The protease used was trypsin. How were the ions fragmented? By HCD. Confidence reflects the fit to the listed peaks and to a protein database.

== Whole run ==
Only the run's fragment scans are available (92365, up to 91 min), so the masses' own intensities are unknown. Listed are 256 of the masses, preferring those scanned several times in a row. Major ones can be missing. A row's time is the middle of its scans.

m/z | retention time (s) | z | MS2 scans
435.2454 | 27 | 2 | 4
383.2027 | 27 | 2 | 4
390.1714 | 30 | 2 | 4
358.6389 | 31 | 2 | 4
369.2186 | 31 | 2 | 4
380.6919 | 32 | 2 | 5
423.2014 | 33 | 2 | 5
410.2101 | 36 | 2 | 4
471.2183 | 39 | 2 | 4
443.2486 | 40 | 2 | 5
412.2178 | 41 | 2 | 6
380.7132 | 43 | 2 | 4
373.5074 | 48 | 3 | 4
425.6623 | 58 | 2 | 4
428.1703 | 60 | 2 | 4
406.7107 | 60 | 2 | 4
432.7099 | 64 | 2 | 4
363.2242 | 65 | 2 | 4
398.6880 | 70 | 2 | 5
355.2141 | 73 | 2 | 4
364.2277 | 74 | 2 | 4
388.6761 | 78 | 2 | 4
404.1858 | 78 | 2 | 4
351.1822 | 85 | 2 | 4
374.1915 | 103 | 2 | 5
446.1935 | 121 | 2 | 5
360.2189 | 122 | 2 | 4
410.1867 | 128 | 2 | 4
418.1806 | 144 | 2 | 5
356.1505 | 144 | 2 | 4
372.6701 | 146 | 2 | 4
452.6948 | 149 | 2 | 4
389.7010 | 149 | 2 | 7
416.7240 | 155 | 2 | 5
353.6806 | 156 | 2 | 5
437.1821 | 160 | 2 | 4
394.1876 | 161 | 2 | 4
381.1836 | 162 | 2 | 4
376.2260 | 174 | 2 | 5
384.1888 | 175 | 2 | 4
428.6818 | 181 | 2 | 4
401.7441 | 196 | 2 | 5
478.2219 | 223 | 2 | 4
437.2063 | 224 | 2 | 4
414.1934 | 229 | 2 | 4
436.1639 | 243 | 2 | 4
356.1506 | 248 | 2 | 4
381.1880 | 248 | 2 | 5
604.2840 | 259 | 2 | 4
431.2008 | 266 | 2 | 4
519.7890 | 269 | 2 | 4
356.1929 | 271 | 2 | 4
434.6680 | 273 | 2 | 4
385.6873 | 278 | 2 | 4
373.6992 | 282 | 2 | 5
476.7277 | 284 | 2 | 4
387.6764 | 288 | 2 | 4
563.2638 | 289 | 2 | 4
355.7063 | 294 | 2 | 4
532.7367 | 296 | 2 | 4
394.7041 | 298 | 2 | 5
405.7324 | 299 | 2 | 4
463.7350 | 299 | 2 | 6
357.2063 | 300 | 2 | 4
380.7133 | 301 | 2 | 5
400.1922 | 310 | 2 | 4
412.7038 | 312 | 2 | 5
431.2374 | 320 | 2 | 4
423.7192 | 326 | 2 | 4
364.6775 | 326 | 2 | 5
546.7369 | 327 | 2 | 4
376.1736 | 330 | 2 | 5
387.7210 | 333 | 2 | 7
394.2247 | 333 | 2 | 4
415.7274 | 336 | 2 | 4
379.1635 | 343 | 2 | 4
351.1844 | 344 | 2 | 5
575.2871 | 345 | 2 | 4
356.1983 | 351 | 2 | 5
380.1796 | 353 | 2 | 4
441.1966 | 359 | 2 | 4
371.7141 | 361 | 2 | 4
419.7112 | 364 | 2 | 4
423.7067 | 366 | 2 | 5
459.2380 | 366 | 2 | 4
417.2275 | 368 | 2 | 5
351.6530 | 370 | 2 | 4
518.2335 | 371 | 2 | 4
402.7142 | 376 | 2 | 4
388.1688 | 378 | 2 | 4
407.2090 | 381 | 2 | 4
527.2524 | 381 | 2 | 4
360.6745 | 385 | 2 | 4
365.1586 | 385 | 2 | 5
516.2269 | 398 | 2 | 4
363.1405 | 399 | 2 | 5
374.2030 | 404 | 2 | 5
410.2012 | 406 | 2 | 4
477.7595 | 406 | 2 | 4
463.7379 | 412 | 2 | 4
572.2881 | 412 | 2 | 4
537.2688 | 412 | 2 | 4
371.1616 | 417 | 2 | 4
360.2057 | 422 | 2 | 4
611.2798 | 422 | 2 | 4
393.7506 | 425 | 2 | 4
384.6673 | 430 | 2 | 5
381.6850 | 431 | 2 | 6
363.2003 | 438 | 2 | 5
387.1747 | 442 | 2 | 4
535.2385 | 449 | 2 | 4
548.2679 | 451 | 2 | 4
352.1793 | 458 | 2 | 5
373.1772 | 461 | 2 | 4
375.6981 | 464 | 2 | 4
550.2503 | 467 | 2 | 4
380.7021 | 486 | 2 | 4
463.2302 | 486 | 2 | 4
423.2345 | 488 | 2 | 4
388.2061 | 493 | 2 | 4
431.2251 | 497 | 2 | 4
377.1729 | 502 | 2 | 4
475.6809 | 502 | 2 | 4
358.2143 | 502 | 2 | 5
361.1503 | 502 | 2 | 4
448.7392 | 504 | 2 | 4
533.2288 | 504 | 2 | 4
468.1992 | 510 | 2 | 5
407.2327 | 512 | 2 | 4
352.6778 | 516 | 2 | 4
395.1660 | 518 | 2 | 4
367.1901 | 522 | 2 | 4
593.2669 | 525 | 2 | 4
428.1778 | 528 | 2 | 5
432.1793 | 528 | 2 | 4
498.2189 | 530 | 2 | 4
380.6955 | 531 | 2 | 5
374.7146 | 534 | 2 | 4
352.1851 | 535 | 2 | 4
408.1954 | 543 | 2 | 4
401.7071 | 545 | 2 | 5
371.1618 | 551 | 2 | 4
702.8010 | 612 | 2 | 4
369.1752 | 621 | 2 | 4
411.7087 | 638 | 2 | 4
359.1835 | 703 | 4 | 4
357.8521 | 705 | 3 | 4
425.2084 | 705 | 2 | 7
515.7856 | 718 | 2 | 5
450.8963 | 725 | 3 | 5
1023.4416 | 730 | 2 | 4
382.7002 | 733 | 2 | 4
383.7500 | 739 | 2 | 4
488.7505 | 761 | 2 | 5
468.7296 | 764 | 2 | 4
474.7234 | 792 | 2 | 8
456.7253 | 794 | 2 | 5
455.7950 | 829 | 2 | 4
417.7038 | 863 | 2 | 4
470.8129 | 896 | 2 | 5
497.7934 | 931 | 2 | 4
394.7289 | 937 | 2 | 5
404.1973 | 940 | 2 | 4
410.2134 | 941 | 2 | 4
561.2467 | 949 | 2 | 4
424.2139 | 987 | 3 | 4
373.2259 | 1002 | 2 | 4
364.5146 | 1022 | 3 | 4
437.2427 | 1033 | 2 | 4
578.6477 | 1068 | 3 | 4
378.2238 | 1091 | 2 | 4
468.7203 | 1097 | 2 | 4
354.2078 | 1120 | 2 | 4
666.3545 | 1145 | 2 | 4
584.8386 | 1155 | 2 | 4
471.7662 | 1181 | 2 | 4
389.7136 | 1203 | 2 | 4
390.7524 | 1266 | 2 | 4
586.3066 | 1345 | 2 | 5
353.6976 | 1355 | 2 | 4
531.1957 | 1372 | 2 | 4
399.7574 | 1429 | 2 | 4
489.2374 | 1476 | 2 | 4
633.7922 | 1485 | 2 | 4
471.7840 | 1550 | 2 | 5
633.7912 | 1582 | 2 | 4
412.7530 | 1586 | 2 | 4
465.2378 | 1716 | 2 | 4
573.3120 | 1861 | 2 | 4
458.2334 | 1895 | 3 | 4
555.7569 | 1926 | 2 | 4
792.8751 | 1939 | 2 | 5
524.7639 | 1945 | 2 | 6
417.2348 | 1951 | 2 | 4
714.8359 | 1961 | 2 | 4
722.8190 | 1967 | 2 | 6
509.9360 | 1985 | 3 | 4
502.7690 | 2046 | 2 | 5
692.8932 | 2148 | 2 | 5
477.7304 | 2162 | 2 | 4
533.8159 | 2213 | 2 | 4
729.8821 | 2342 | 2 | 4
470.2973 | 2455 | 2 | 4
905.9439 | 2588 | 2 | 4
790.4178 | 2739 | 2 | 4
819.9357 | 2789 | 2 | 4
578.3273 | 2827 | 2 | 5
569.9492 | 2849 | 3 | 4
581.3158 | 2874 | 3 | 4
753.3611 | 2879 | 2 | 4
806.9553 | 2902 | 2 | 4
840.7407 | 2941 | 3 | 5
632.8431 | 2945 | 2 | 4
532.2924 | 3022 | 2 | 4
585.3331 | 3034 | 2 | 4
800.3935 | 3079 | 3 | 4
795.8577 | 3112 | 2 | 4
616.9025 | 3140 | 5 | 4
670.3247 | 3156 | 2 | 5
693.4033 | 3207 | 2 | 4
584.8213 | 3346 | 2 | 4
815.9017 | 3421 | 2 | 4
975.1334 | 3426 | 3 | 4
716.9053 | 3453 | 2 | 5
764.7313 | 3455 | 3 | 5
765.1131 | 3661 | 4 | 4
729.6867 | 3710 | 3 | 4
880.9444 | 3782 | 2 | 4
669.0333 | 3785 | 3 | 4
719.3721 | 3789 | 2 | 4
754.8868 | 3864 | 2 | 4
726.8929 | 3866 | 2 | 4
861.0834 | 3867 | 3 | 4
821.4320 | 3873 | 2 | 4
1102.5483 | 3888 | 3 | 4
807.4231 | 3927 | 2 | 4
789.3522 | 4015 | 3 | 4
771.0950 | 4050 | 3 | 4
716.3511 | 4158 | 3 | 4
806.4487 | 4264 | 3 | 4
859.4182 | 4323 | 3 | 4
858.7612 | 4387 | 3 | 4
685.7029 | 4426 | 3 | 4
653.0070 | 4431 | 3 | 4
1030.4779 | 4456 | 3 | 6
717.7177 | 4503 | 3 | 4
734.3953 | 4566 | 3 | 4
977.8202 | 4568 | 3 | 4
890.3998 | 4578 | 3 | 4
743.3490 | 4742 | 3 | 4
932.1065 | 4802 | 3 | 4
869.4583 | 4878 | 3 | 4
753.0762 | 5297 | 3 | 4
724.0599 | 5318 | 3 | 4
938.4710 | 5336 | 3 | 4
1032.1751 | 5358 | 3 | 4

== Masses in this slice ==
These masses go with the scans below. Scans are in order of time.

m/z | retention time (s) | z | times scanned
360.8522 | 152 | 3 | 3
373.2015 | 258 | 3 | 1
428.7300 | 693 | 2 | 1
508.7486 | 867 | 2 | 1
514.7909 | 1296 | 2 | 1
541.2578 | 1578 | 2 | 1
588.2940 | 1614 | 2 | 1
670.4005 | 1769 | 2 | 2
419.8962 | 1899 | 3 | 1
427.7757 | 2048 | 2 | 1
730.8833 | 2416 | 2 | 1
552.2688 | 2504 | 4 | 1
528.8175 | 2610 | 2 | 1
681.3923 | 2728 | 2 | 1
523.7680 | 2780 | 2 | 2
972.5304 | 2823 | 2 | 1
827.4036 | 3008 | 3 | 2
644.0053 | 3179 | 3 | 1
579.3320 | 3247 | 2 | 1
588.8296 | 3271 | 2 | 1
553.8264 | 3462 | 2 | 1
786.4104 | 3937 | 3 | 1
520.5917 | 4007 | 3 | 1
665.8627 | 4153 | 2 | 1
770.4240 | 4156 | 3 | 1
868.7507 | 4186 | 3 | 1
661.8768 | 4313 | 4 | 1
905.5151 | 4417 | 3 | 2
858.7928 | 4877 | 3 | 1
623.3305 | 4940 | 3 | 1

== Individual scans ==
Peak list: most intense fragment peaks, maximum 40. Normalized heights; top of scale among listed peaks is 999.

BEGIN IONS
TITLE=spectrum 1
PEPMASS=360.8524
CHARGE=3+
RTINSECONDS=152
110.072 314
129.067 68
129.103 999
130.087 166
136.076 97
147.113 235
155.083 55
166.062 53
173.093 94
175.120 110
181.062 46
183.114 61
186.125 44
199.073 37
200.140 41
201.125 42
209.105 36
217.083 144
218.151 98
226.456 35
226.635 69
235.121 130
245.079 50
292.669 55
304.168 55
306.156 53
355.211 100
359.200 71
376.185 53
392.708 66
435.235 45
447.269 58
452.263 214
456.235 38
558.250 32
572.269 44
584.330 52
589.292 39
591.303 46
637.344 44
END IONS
Leading candidate: AKDENAPHAK
Confidence in the match: 99%
Annotation: imm. H (110.072); y1-H2O (129.103); y1-NH3 (130.087); y1 (147.113); b2-NH3 (183.114); b2 (200.140); y2-NH3 (201.125); y2 (218.151); y4++ (226.635); internal APH (306.156); y3 (355.211); y4-NH3 (435.235); y4 (452.263); b5 (558.250); y6 (637.344)

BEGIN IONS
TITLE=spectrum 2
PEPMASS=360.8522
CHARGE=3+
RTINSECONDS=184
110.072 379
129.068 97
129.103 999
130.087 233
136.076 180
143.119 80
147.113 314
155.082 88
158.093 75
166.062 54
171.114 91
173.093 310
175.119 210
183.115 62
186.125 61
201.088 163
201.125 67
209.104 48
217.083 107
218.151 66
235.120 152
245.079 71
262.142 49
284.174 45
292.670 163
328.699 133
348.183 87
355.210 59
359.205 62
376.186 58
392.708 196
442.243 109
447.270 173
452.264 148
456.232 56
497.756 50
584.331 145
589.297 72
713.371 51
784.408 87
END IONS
The same precursor as scan 1. Recurring here: scan 1's y1, y2, y3 and y4.
Leading candidate: AKDENAPHAK
Confidence in the match: 90%
Annotation: imm. H (110.072); y1-H2O (129.103); y1-NH3 (130.087); y1 (147.113); b2-NH3 (183.115); y2-NH3 (201.125); y2 (218.151); y3 (355.210); y4 (452.264)

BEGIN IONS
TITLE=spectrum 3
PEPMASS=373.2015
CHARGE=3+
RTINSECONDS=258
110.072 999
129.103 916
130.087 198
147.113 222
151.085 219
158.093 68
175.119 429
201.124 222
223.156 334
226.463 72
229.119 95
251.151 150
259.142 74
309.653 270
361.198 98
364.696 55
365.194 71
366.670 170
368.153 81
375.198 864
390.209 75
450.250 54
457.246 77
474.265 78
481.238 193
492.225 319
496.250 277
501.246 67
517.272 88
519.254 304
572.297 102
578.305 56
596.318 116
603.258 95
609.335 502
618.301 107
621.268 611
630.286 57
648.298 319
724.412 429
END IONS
Leading candidate: unknown

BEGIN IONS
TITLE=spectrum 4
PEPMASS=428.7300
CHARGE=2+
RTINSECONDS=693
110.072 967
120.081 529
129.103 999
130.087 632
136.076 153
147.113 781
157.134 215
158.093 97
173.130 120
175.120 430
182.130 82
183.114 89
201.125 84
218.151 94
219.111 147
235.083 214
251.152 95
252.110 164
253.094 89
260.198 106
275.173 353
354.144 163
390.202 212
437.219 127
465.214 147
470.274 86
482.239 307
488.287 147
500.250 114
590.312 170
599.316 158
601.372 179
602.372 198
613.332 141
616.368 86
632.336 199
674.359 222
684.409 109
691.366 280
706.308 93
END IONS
Leading candidate: KEHSDLK
Confidence in the match: 50%
Other contenders: DHTKDIK (10%)
The evidence is split between these peptides.
Annotation, taking the likeliest candidate: imm. H (110.072); y1-H2O (129.103); y1-NH3 (130.087); y1 (147.113); y2 (260.198); internal EHS (354.144); b4-NH3 (465.214); b4 (482.239); y5 (599.316)

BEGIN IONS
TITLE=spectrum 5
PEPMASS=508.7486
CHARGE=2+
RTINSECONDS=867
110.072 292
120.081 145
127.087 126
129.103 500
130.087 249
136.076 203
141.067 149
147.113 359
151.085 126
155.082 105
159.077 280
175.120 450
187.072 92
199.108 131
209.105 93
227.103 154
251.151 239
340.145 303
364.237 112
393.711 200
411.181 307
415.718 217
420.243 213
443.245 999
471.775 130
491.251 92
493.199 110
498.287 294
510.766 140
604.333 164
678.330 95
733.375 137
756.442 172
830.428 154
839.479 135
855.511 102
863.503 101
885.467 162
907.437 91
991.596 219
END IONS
Leading candidate: GEPEIDTQK
Confidence in the match: 99%
Annotation: y1-H2O (129.103); y1-NH3 (130.087); y1 (147.113); a2 (159.077); b2 (187.072); y7++ (415.718); y4 (491.251); y5 (604.333); y6 (733.375); y7 (830.428)

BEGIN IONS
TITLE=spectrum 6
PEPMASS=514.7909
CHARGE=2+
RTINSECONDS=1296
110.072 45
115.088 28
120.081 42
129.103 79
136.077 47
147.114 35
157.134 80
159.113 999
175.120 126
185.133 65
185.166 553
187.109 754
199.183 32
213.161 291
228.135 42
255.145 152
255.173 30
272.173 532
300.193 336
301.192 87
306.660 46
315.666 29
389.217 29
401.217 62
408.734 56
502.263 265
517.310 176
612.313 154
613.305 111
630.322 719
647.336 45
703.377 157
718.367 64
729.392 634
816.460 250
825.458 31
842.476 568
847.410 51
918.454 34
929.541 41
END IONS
Leading candidate: SVLVQTEPR
Confidence in the match: 99%
Annotation: a2 (159.113); y1 (175.120); internal VL-CO (185.166); b2 (187.109); internal VL (213.161); internal VQ (228.135); y2-NH3 (255.145); y2 (272.173); b3 (300.193); y5-H2O++ (306.660); y5++ (315.666); y3 (401.217); y4 (502.263); y5-H2O (612.313); y5 (630.322); y6 (729.392); y7-NH3 (825.458); y7 (842.476)

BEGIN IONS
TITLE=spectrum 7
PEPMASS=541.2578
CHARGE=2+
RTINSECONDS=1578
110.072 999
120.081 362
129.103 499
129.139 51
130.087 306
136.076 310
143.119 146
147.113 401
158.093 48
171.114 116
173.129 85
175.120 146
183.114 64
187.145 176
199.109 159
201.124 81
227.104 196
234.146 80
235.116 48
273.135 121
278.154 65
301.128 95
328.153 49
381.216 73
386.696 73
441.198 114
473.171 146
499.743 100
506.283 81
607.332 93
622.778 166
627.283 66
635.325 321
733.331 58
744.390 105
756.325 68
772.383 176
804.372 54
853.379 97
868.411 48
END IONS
Leading candidate: HYVFDAAMK
Confidence in the match: 99%
Annotation: imm. H (110.072); imm. F (120.081); y1-H2O (129.103); y1-NH3 (130.087); imm. Y (136.076); y1 (147.113); a2 (273.135); y2 (278.154); b2 (301.128); b6 (733.331); b7 (804.372)

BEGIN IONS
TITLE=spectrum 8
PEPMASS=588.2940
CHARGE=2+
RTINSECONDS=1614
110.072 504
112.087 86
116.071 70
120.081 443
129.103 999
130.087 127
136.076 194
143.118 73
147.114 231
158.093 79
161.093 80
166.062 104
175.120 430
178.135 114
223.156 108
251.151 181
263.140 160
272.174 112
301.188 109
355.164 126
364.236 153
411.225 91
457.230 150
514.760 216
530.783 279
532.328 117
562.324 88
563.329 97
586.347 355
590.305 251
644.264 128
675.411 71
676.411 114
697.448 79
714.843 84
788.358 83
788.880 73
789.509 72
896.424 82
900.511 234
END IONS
Leading candidate: DRENEIRPF
Confidence in the match: 40%
Annotation: imm. R-NH3 (112.087); imm. F (120.081); y2 (263.140); b7++ (457.230); y8++ (530.783); y4 (532.328); b5 (644.264); b7-NH3 (896.424)

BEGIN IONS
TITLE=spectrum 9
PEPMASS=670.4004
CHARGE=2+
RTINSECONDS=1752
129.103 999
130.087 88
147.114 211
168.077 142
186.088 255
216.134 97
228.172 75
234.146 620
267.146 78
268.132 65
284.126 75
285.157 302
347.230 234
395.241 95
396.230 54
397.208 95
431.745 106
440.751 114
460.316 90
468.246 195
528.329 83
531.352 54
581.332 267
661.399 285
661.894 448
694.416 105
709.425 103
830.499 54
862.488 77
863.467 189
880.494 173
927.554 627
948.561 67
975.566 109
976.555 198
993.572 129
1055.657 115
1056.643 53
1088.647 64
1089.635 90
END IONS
Leading candidate: QGVKPGELAIISK
Confidence in the match: 99%
Annotation: y1-H2O (129.103); y1-NH3 (130.087); y1 (147.114); b2-H2O (168.077); b2 (186.088); y2-H2O (216.134); internal VK (228.172); y2 (234.146); b3-H2O (267.146); b3-NH3 (268.132); internal PGE (284.126); b3 (285.157); y3 (347.230); b4-H2O (395.241); b4-NH3 (396.230); internal PGEL (397.208); b9-H2O++ (431.745); b9++ (440.751); y4 (460.316); internal PGELA (468.246); y10++ (528.329); y5 (531.352); internal PGELAI (581.332); parent-H2O++ (661.399); parent-NH3++ (661.894); y8 (830.499); b9-H2O (862.488); b9-NH3 (863.467); b9 (880.494); y9 (927.554); b10-H2O (975.566); b10-NH3 (976.555); b10 (993.572); y10 (1055.657); b11-H2O (1088.647); b11-NH3 (1089.635)

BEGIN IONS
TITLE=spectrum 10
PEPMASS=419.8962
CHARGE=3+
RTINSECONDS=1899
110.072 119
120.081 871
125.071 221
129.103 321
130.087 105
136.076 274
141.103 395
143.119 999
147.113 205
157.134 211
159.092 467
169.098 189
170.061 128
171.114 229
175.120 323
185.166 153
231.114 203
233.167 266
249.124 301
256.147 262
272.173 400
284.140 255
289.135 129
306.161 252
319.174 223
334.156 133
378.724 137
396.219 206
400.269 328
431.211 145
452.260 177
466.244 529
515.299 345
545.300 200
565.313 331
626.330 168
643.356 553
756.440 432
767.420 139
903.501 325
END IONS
Leading candidate: APWFIQDKPR
Confidence in the match: 99%
Annotation: imm. F (120.081); a2 (141.103); imm. W (159.092); b2 (169.098); y1 (175.120); internal PW-CO (256.147); y2 (272.173); internal PW (284.140); internal WF-CO (306.161); internal WF (334.156); y6++ (378.724); y9+++ (396.219); y3 (400.269); internal PWF (431.211); y7++ (452.260); y4 (515.299); y8++ (545.300); y5-NH3 (626.330); y5 (643.356); y6 (756.440)

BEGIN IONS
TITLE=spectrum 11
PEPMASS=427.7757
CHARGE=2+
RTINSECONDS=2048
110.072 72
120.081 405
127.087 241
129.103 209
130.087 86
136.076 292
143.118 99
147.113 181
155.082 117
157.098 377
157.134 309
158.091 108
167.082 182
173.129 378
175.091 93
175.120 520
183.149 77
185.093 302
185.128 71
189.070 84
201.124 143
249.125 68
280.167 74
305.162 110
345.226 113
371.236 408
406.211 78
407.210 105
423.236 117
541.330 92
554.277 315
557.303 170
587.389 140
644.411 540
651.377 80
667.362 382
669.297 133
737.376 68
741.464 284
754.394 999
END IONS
Leading candidate: IPGSIVLR
Confidence in the match: 50%
Other contenders: LPGSIVIR (50%)
I/L variants: identical fragment masses.
Annotation, taking the likeliest candidate: y1-NH3 (158.091); y1 (175.120); a2 (183.149); y7++ (371.236); y5 (587.389); y6 (644.411); y7 (741.464)

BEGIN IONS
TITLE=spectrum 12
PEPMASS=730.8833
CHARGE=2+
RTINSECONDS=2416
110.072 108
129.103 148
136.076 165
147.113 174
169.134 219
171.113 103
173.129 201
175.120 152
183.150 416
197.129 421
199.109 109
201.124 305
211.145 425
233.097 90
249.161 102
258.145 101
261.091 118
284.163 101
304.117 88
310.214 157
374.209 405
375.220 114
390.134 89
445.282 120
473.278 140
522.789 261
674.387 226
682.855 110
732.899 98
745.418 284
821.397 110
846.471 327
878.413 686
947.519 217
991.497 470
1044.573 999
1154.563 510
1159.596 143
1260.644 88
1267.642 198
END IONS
Leading candidate: LSTDPTTASELVAR
Confidence in the match: 99%
Annotation: a2 (173.129); y1 (175.120); b2 (201.124); b3-H2O (284.163); internal STD (304.117); y10++ (522.789); y6 (674.387); y7 (745.418); y8 (846.471); y9 (947.519); y10 (1044.573); y11 (1159.596); y12 (1260.644)

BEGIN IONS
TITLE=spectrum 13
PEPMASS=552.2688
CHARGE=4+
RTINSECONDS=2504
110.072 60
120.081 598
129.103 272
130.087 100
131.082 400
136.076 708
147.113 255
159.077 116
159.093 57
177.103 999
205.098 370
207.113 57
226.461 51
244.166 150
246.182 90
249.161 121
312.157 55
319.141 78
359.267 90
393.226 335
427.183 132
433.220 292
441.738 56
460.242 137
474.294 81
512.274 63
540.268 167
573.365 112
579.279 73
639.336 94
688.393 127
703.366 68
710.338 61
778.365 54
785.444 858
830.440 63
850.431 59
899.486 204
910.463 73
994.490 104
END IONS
Leading candidate: SAYEKLDEIYGSFDKPSEK
Confidence in the match: 90%
Annotation: imm. F (120.081); y1-H2O (129.103); y1-NH3 (130.087); a2 (131.082); imm. Y (136.076); y1 (147.113); b2 (159.077); y4 (460.242); b5 (579.279); y6 (703.366); y7 (850.431); y9 (994.490)

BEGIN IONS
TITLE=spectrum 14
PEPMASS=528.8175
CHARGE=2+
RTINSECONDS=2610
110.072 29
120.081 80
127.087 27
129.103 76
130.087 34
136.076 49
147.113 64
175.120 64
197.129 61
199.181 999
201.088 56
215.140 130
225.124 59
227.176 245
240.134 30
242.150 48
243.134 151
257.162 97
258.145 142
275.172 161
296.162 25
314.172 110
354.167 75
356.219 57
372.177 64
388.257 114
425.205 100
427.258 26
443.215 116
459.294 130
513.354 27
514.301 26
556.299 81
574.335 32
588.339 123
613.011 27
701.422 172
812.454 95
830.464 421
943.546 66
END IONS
Leading candidate: LIELEALQK
Confidence in the match: 99%
Annotation: y1-H2O (129.103); y1-NH3 (130.087); y1 (147.113); a2 (199.181); internal EA (201.088); internal IE-CO (215.140); internal IE-H2O (225.124); b2 (227.176); internal LQ (242.150); internal IE (243.134); y2-H2O (257.162); y2-NH3 (258.145); y2 (275.172); internal LEA-H2O (296.162); internal LEA (314.172); internal ELE-H2O (354.167); b3 (356.219); internal ELE (372.177); y3 (388.257); internal LEAL (427.258); internal ELEA (443.215); y4 (459.294); y5 (588.339); y6 (701.422); y7-H2O (812.454); y7 (830.464); y8 (943.546)

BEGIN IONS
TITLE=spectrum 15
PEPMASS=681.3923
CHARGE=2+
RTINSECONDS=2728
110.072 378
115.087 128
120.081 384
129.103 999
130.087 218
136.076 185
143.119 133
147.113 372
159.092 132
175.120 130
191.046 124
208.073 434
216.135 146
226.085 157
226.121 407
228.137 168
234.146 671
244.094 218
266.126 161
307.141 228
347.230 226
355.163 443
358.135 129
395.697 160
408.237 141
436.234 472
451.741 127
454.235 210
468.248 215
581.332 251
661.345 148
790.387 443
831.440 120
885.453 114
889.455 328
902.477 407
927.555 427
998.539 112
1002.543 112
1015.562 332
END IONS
Leading candidate: no peptide assigned

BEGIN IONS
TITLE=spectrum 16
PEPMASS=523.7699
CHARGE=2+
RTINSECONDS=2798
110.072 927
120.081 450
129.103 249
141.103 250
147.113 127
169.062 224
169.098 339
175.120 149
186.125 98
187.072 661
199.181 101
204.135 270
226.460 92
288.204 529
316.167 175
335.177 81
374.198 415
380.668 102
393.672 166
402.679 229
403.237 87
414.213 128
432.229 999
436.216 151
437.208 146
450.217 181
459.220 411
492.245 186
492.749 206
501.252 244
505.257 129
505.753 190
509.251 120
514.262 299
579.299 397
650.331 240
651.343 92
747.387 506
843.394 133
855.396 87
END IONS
Leading candidate: EGLPAFPMGK
Confidence in the match: 99%
Annotation: imm. F (120.081); y1-H2O (129.103); internal PA-CO (141.103); y1 (147.113); b2-H2O (169.062); internal PA (169.098); y2-H2O (186.125); b2 (187.072); y2 (204.135); internal PAF (316.167); y3 (335.177); y7++ (374.198); y4 (432.229); y5 (579.299); y6 (650.331); y7 (747.387)

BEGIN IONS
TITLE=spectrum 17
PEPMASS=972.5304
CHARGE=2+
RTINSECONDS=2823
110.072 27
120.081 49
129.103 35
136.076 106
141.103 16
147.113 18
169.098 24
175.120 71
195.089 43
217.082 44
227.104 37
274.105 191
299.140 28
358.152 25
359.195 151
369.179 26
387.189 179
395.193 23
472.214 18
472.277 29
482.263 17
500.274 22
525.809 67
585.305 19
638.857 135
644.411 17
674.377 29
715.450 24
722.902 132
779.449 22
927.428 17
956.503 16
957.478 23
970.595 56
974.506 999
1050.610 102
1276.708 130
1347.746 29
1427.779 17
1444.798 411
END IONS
Leading candidate: SEGLIPAPEPTHAIAATIR
Confidence in the match: 99%
Annotation: imm. H (110.072); internal PA-CO (141.103); internal PA (169.098); y1 (175.120); b2 (217.082); internal PE (227.104); b3 (274.105); a4 (359.195); b4-H2O (369.179); b4 (387.189); internal PAPE (395.193); a5 (472.277); b5-H2O (482.263); b5 (500.274); y10++ (525.809); y12++ (638.857); y6 (644.411); y13++ (674.377); y7 (715.450); y14++ (722.902); y15++ (779.449); y10 (1050.610); y12 (1276.708); y13 (1347.746); y14-NH3 (1427.779); y14 (1444.798)

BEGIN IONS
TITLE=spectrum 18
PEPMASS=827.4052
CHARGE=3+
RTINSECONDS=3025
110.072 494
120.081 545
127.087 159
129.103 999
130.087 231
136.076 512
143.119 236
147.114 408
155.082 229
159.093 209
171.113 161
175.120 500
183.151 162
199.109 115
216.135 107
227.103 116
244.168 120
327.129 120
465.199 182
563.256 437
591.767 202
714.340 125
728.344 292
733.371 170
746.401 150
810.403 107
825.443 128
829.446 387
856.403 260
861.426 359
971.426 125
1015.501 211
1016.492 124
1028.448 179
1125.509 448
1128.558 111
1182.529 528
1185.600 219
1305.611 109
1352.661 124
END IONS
Leading candidate: DPNVHGIGAPGIGIGPGDQGTMTYR
Confidence in the match: 99%
Annotation: imm. H (110.072); internal PG-CO (127.087); imm. Y (136.076); internal GI-CO (143.119); internal PG (155.082); internal GI (171.113); y1 (175.120); b3 (327.129); b5 (563.256); y11++ (591.767); y6 (728.344); b7 (733.371); b17-H2O++ (746.401); y16++ (810.403); y7 (856.403); b9 (861.426); y8 (971.426); b11 (1015.501); y9 (1028.448); y10 (1125.509); y11 (1182.529); b13 (1185.600)

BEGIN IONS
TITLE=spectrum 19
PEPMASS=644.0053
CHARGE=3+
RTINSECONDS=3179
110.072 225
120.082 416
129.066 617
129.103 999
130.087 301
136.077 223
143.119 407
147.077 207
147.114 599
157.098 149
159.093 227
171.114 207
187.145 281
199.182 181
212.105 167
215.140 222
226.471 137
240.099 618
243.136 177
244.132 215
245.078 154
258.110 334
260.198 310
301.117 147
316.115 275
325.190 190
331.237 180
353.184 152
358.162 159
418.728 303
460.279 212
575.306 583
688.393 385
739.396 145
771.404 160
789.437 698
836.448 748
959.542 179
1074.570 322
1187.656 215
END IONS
Leading candidate: EQIEDKLDGLTIDEAIK
Confidence in the match: 99%
Annotation: y1-H2O (129.103); y1-NH3 (130.087); internal GL-CO (143.119); y1 (147.114); internal GL (171.114); internal LT-CO (187.145); internal LT (215.140); b2-H2O (240.099); internal IE (243.136); internal DK (244.132); internal ED (245.078); b2 (258.110); y2 (260.198); internal DEA (316.115); y3 (331.237); b3-H2O (353.184); internal IED (358.162); y4 (460.279); y5 (575.306); y6 (688.393); y14-H2O++ (771.404); y7 (789.437); y9 (959.542); y10 (1074.570); y11 (1187.656)

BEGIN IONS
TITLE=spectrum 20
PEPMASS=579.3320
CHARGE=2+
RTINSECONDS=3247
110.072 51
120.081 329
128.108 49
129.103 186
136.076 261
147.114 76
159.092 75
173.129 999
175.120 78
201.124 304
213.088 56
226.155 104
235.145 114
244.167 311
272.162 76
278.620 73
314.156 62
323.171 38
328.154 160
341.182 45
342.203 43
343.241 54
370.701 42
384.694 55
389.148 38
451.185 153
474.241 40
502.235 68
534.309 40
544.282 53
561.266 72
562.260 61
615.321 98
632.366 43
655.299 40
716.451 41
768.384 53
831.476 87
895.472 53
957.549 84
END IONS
Leading candidate: TVAAMDLLVPK
Confidence in the match: 99%
Annotation: y1-H2O (129.103); y1 (147.114); a2 (173.129); b2 (201.124); y2-H2O (226.155); y2 (244.167); b3 (272.162); internal DLL (342.203); internal AAMD (389.148); b5 (474.241); y9 (957.549)

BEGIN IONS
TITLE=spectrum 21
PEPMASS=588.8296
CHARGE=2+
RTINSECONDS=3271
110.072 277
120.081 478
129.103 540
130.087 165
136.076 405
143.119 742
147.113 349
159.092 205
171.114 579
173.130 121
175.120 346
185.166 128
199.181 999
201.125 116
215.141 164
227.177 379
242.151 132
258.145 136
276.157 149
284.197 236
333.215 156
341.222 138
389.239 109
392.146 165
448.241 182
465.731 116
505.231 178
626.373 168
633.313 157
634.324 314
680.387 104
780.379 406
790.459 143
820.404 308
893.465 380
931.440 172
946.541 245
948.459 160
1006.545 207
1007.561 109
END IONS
Leading candidate: AVILFDEIEK
Confidence in the match: 99%
Annotation: imm. F (120.081); y1-H2O (129.103); y1-NH3 (130.087); a2 (143.119); y1 (147.113); b2 (171.114); y2-H2O (258.145); y2 (276.157); b3 (284.197); y3 (389.239); internal FDE (392.146); internal LFDE (505.231); y5 (633.313); y6 (780.379); y7 (893.465); y8 (1006.545)

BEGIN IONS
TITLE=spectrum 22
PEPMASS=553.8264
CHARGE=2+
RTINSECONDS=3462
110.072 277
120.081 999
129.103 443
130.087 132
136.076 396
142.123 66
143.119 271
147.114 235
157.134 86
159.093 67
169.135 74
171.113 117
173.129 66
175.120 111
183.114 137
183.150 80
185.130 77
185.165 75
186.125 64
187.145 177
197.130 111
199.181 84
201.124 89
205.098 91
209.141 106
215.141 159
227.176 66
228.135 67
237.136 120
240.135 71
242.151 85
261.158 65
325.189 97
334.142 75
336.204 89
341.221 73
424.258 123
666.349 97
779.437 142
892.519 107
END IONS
Leading candidate: LTILDQYLK
Confidence in the match: 99%
Annotation: y1-H2O (129.103); y1-NH3 (130.087); imm. Y (136.076); y1 (147.114); a2 (187.145); b2-H2O (197.130); b2 (215.141); y5 (666.349); y6 (779.437); y7 (892.519)

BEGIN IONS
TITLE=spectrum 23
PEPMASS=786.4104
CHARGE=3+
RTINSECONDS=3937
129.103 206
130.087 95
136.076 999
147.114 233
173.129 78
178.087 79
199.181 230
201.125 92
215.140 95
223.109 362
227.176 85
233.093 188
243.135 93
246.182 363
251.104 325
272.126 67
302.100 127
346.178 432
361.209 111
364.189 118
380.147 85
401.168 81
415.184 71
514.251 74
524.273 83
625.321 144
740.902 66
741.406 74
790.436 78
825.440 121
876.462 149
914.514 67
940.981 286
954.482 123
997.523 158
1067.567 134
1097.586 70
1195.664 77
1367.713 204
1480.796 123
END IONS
Leading candidate: YSLIEGDVLGDKLESITYDVK
Confidence in the match: 99%
Annotation: y1-H2O (129.103); y1-NH3 (130.087); imm. Y (136.076); y1 (147.114); internal SL-CO (173.129); internal LI-CO (199.181); internal SL (201.125); internal IT (215.140); a2 (223.109); internal LI (227.176); b2-H2O (233.093); internal IE (243.135); y2 (246.182); b2 (251.104); internal GDV (272.126); internal EGD (302.100); b3-H2O (346.178); y3 (361.209); b3 (364.189); internal TYD (380.147); internal EGDV (401.168); internal IEGD (415.184); y4 (524.273); y5 (625.321); y13++ (740.902); y13++ isotope (741.406); y14++ (790.436); y7 (825.440); y16++ (876.462); y17++ (940.981); y8 (954.482); y18++ (997.523); y9 (1067.567); y20++ (1097.586); y10 (1195.664); y12 (1367.713); y13 (1480.796)

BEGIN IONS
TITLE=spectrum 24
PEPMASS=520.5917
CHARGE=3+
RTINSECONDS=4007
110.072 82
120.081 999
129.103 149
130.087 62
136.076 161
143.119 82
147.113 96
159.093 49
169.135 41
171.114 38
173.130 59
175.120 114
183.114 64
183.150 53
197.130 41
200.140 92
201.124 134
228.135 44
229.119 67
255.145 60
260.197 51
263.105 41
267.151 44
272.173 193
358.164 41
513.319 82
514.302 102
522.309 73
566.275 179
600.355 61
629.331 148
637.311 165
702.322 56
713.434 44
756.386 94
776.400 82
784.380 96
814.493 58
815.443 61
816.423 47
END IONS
Leading candidate: RFFDAFFDLEPR
Confidence in the match: 99%
Annotation: imm. F (120.081); y1 (175.120); internal DL-CO (201.124); internal DL (229.119); y2-NH3 (255.145); internal FD (263.105); y2 (272.173); internal DLE (358.164); y4 (514.302); b4 (566.275); y5 (629.331); b5 (637.311); a6 (756.386); y6 (776.400); b6 (784.380)

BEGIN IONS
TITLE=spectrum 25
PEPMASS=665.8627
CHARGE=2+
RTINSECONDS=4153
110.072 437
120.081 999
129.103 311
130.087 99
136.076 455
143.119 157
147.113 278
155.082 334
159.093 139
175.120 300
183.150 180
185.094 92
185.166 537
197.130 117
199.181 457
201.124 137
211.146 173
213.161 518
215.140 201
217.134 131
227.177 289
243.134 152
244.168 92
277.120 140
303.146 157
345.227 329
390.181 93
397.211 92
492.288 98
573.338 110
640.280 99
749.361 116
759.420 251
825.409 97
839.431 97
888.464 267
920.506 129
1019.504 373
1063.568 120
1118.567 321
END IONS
Leading candidate: VLVMEWIDGIR
Confidence in the match: 99%
Annotation: imm. W (159.093); y1 (175.120); a2 (185.166); b2 (213.161); y3 (345.227); y5 (573.338); y6 (759.420); y7 (888.464); y8 (1019.504); y9 (1118.567)

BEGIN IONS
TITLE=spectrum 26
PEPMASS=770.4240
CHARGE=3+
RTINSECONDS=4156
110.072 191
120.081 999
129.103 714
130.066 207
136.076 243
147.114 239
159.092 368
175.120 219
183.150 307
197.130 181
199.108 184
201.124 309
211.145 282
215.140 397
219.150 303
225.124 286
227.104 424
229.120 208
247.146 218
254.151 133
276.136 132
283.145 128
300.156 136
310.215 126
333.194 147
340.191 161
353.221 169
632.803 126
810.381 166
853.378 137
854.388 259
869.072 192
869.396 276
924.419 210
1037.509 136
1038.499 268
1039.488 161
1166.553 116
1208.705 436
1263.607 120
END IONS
Leading candidate: FVFYLDTSKPENGLLVLTPR
Confidence in the match: 60%
Annotation: imm. F (120.081); imm. Y (136.076); y1 (175.120); a2 (219.150); b2 (247.146); y11 (1208.705)

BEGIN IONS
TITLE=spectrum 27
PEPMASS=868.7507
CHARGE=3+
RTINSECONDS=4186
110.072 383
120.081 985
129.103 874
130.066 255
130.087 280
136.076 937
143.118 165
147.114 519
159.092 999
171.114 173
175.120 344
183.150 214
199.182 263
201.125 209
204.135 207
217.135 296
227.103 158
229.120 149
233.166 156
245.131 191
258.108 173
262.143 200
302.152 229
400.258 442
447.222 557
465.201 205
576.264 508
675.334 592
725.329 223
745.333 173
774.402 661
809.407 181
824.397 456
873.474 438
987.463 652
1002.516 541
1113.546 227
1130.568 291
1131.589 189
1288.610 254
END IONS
Leading candidate: KDGYNFVYPFGWQEVVVEGQDK
Confidence in the match: 99%
Annotation: imm. F (120.081); y1-H2O (129.103); y1-NH3 (130.087); imm. Y (136.076); y1 (147.114); imm. W (159.092); internal EV-CO (201.125); internal PF-CO (217.135); b2-NH3 (227.103); internal EV (229.120); internal PF (245.131); internal QE (258.108); y2 (262.143); internal PFG (302.152); y4 (447.222); y5 (576.264); y6 (675.334); b6 (725.329); internal PFGWQE (745.333); y7 (774.402); y14++ (809.407); b7 (824.397); y8 (873.474); b8 (987.463); y9 (1002.516); y10-NH3 (1113.546); y10 (1130.568); b11 (1288.610)

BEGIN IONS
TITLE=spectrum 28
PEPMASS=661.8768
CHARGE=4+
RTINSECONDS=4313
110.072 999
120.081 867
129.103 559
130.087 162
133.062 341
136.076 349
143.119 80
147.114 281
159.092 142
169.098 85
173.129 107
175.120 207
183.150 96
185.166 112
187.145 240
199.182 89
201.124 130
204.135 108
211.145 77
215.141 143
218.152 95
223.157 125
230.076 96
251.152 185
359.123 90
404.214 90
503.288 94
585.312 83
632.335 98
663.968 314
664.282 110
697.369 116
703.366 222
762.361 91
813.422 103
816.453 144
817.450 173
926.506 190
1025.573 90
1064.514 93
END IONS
Leading candidate: HLSIYTIKNVISLHVLLDYFGAK
Confidence in the match: 90%
Annotation: imm. H (110.072); imm. F (120.081); y1-H2O (129.103); y1-NH3 (130.087); imm. Y (136.076); y1 (147.114); internal TI-CO (187.145); y2-NH3 (201.124); internal TI (215.141); y2 (218.152); a2 (223.157); b2 (251.152); y5 (585.312); b6-H2O (697.369); y7 (813.422); y8 (926.506); y9 (1025.573)

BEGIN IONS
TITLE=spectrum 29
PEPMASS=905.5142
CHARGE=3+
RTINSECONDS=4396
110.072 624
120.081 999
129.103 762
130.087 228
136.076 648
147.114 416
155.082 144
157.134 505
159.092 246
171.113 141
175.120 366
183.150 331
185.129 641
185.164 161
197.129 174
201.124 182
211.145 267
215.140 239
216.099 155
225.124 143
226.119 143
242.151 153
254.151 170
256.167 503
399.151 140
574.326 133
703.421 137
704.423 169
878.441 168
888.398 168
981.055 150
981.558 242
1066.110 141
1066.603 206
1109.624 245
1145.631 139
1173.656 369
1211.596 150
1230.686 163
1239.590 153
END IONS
Leading candidate: ALALGASGIFIGRPVVFSLAAEGEAGIK
Confidence in the match: 90%
Annotation: imm. F (120.081); y1-H2O (129.103); y1-NH3 (130.087); y1 (147.114); a2 (157.134); b2 (185.129); internal GAS (216.099); internal ALG (242.151); b3 (256.167); y6 (574.326); b15-H2O++ (703.421); y19++ (981.055); y19++ isotope (981.558); y21++ (1066.110); y21++ isotope (1066.603); y22++ (1109.624); y24++ (1173.656)

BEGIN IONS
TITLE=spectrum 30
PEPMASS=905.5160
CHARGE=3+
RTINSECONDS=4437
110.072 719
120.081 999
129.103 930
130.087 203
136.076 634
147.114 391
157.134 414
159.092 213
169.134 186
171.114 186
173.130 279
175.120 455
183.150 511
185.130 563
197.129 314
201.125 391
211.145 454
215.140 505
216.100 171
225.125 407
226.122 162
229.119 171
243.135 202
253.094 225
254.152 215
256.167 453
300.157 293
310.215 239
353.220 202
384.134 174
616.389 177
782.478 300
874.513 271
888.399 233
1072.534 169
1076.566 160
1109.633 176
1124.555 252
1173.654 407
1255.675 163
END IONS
The same precursor as scan 29. Recurring here: that scan's b2, b3, y1, y22++ and y24++.
Leading candidate: ALALGASGIFIGRPVVFSLAAEGEAGIK
Confidence in the match: 60%
Annotation: imm. F (120.081); y1-H2O (129.103); y1-NH3 (130.087); y1 (147.114); a2 (157.134); b2 (185.130); internal GAS (216.100); b3 (256.167); y22++ (1109.633); y24++ (1173.654)

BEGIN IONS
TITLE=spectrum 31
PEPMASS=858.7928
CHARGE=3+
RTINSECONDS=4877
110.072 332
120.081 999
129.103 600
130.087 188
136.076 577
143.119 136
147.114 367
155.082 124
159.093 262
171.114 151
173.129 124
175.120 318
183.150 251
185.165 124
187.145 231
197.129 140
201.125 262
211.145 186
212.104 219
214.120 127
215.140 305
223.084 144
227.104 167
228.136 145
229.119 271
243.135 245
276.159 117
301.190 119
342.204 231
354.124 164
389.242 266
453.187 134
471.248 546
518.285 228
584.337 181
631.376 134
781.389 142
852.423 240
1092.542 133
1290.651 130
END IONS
Leading candidate: ATGVPIENILYLGGPNIASEIYNR
Confidence in the match: 60%
Annotation: imm. Y (136.076); b2-H2O (155.082); y1 (175.120); b3-H2O (212.104); y6 (781.389); y7 (852.423); y12 (1290.651)

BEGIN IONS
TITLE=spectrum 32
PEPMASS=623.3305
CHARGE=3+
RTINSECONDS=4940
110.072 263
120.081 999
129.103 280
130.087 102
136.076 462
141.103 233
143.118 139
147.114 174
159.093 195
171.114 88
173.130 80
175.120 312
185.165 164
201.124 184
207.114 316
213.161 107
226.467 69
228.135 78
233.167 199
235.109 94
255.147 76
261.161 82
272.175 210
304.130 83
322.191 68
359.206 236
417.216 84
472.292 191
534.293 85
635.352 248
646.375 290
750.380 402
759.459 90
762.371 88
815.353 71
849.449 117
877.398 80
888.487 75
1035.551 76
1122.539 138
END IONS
Leading candidate: SFSLVIVSDAVDYLSPR
Confidence in the match: 99%
Annotation: imm. F (120.081); imm. Y (136.076); internal AV-CO (143.118); internal AV (171.114); internal SL-CO (173.130); y1 (175.120); internal LV-CO (185.165); internal SL (201.124); a2 (207.114); internal LV (213.161); y4-NH3++ (228.135); b2 (235.109); y2-NH3 (255.147); y2 (272.175); b3-H2O (304.130); y3 (359.206); b4-H2O (417.216); y4 (472.292); b5 (534.293); y5 (635.352); y6 (750.380); y7 (849.449); y10 (1122.539)

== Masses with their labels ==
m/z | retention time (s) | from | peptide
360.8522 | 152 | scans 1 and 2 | AKDENAPHAK
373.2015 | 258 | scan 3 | not assigned
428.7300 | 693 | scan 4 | KEHSDLK (only a guess)
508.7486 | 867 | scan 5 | GEPEIDTQK
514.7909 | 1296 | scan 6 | SVLVQTEPR
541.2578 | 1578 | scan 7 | HYVFDAAMK
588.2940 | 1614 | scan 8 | DRENEIRPF (only a guess)
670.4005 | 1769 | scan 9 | QGVKPGELAIISK
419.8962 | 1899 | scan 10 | APWFIQDKPR
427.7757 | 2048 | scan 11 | IPGSIVLR (I or L uncertain)
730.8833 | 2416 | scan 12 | LSTDPTTASELVAR
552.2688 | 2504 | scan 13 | SAYEKLDEIYGSFDKPSEK
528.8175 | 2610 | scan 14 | LIELEALQK
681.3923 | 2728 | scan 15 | not assigned
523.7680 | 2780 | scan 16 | EGLPAFPMGK
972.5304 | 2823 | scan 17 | SEGLIPAPEPTHAIAATIR
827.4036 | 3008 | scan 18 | DPNVHGIGAPGIGIGPGDQGTMTYR
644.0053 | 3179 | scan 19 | EQIEDKLDGLTIDEAIK
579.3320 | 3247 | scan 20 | TVAAMDLLVPK
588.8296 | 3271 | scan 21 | AVILFDEIEK
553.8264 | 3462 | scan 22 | LTILDQYLK
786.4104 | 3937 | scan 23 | YSLIEGDVLGDKLESITYDVK
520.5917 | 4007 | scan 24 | RFFDAFFDLEPR
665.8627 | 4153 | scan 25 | VLVMEWIDGIR
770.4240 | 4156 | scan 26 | FVFYLDTSKPENGLLVLTPR (uncertain)
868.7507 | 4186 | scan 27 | KDGYNFVYPFGWQEVVVEGQDK
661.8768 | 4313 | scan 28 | HLSIYTIKNVISLHVLLDYFGAK
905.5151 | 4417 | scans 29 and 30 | ALALGASGIFIGRPVVFSLAAEGEAGIK
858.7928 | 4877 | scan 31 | ATGVPIENILYLGGPNIASEIYNR (uncertain)
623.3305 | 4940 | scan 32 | SFSLVIVSDAVDYLSPR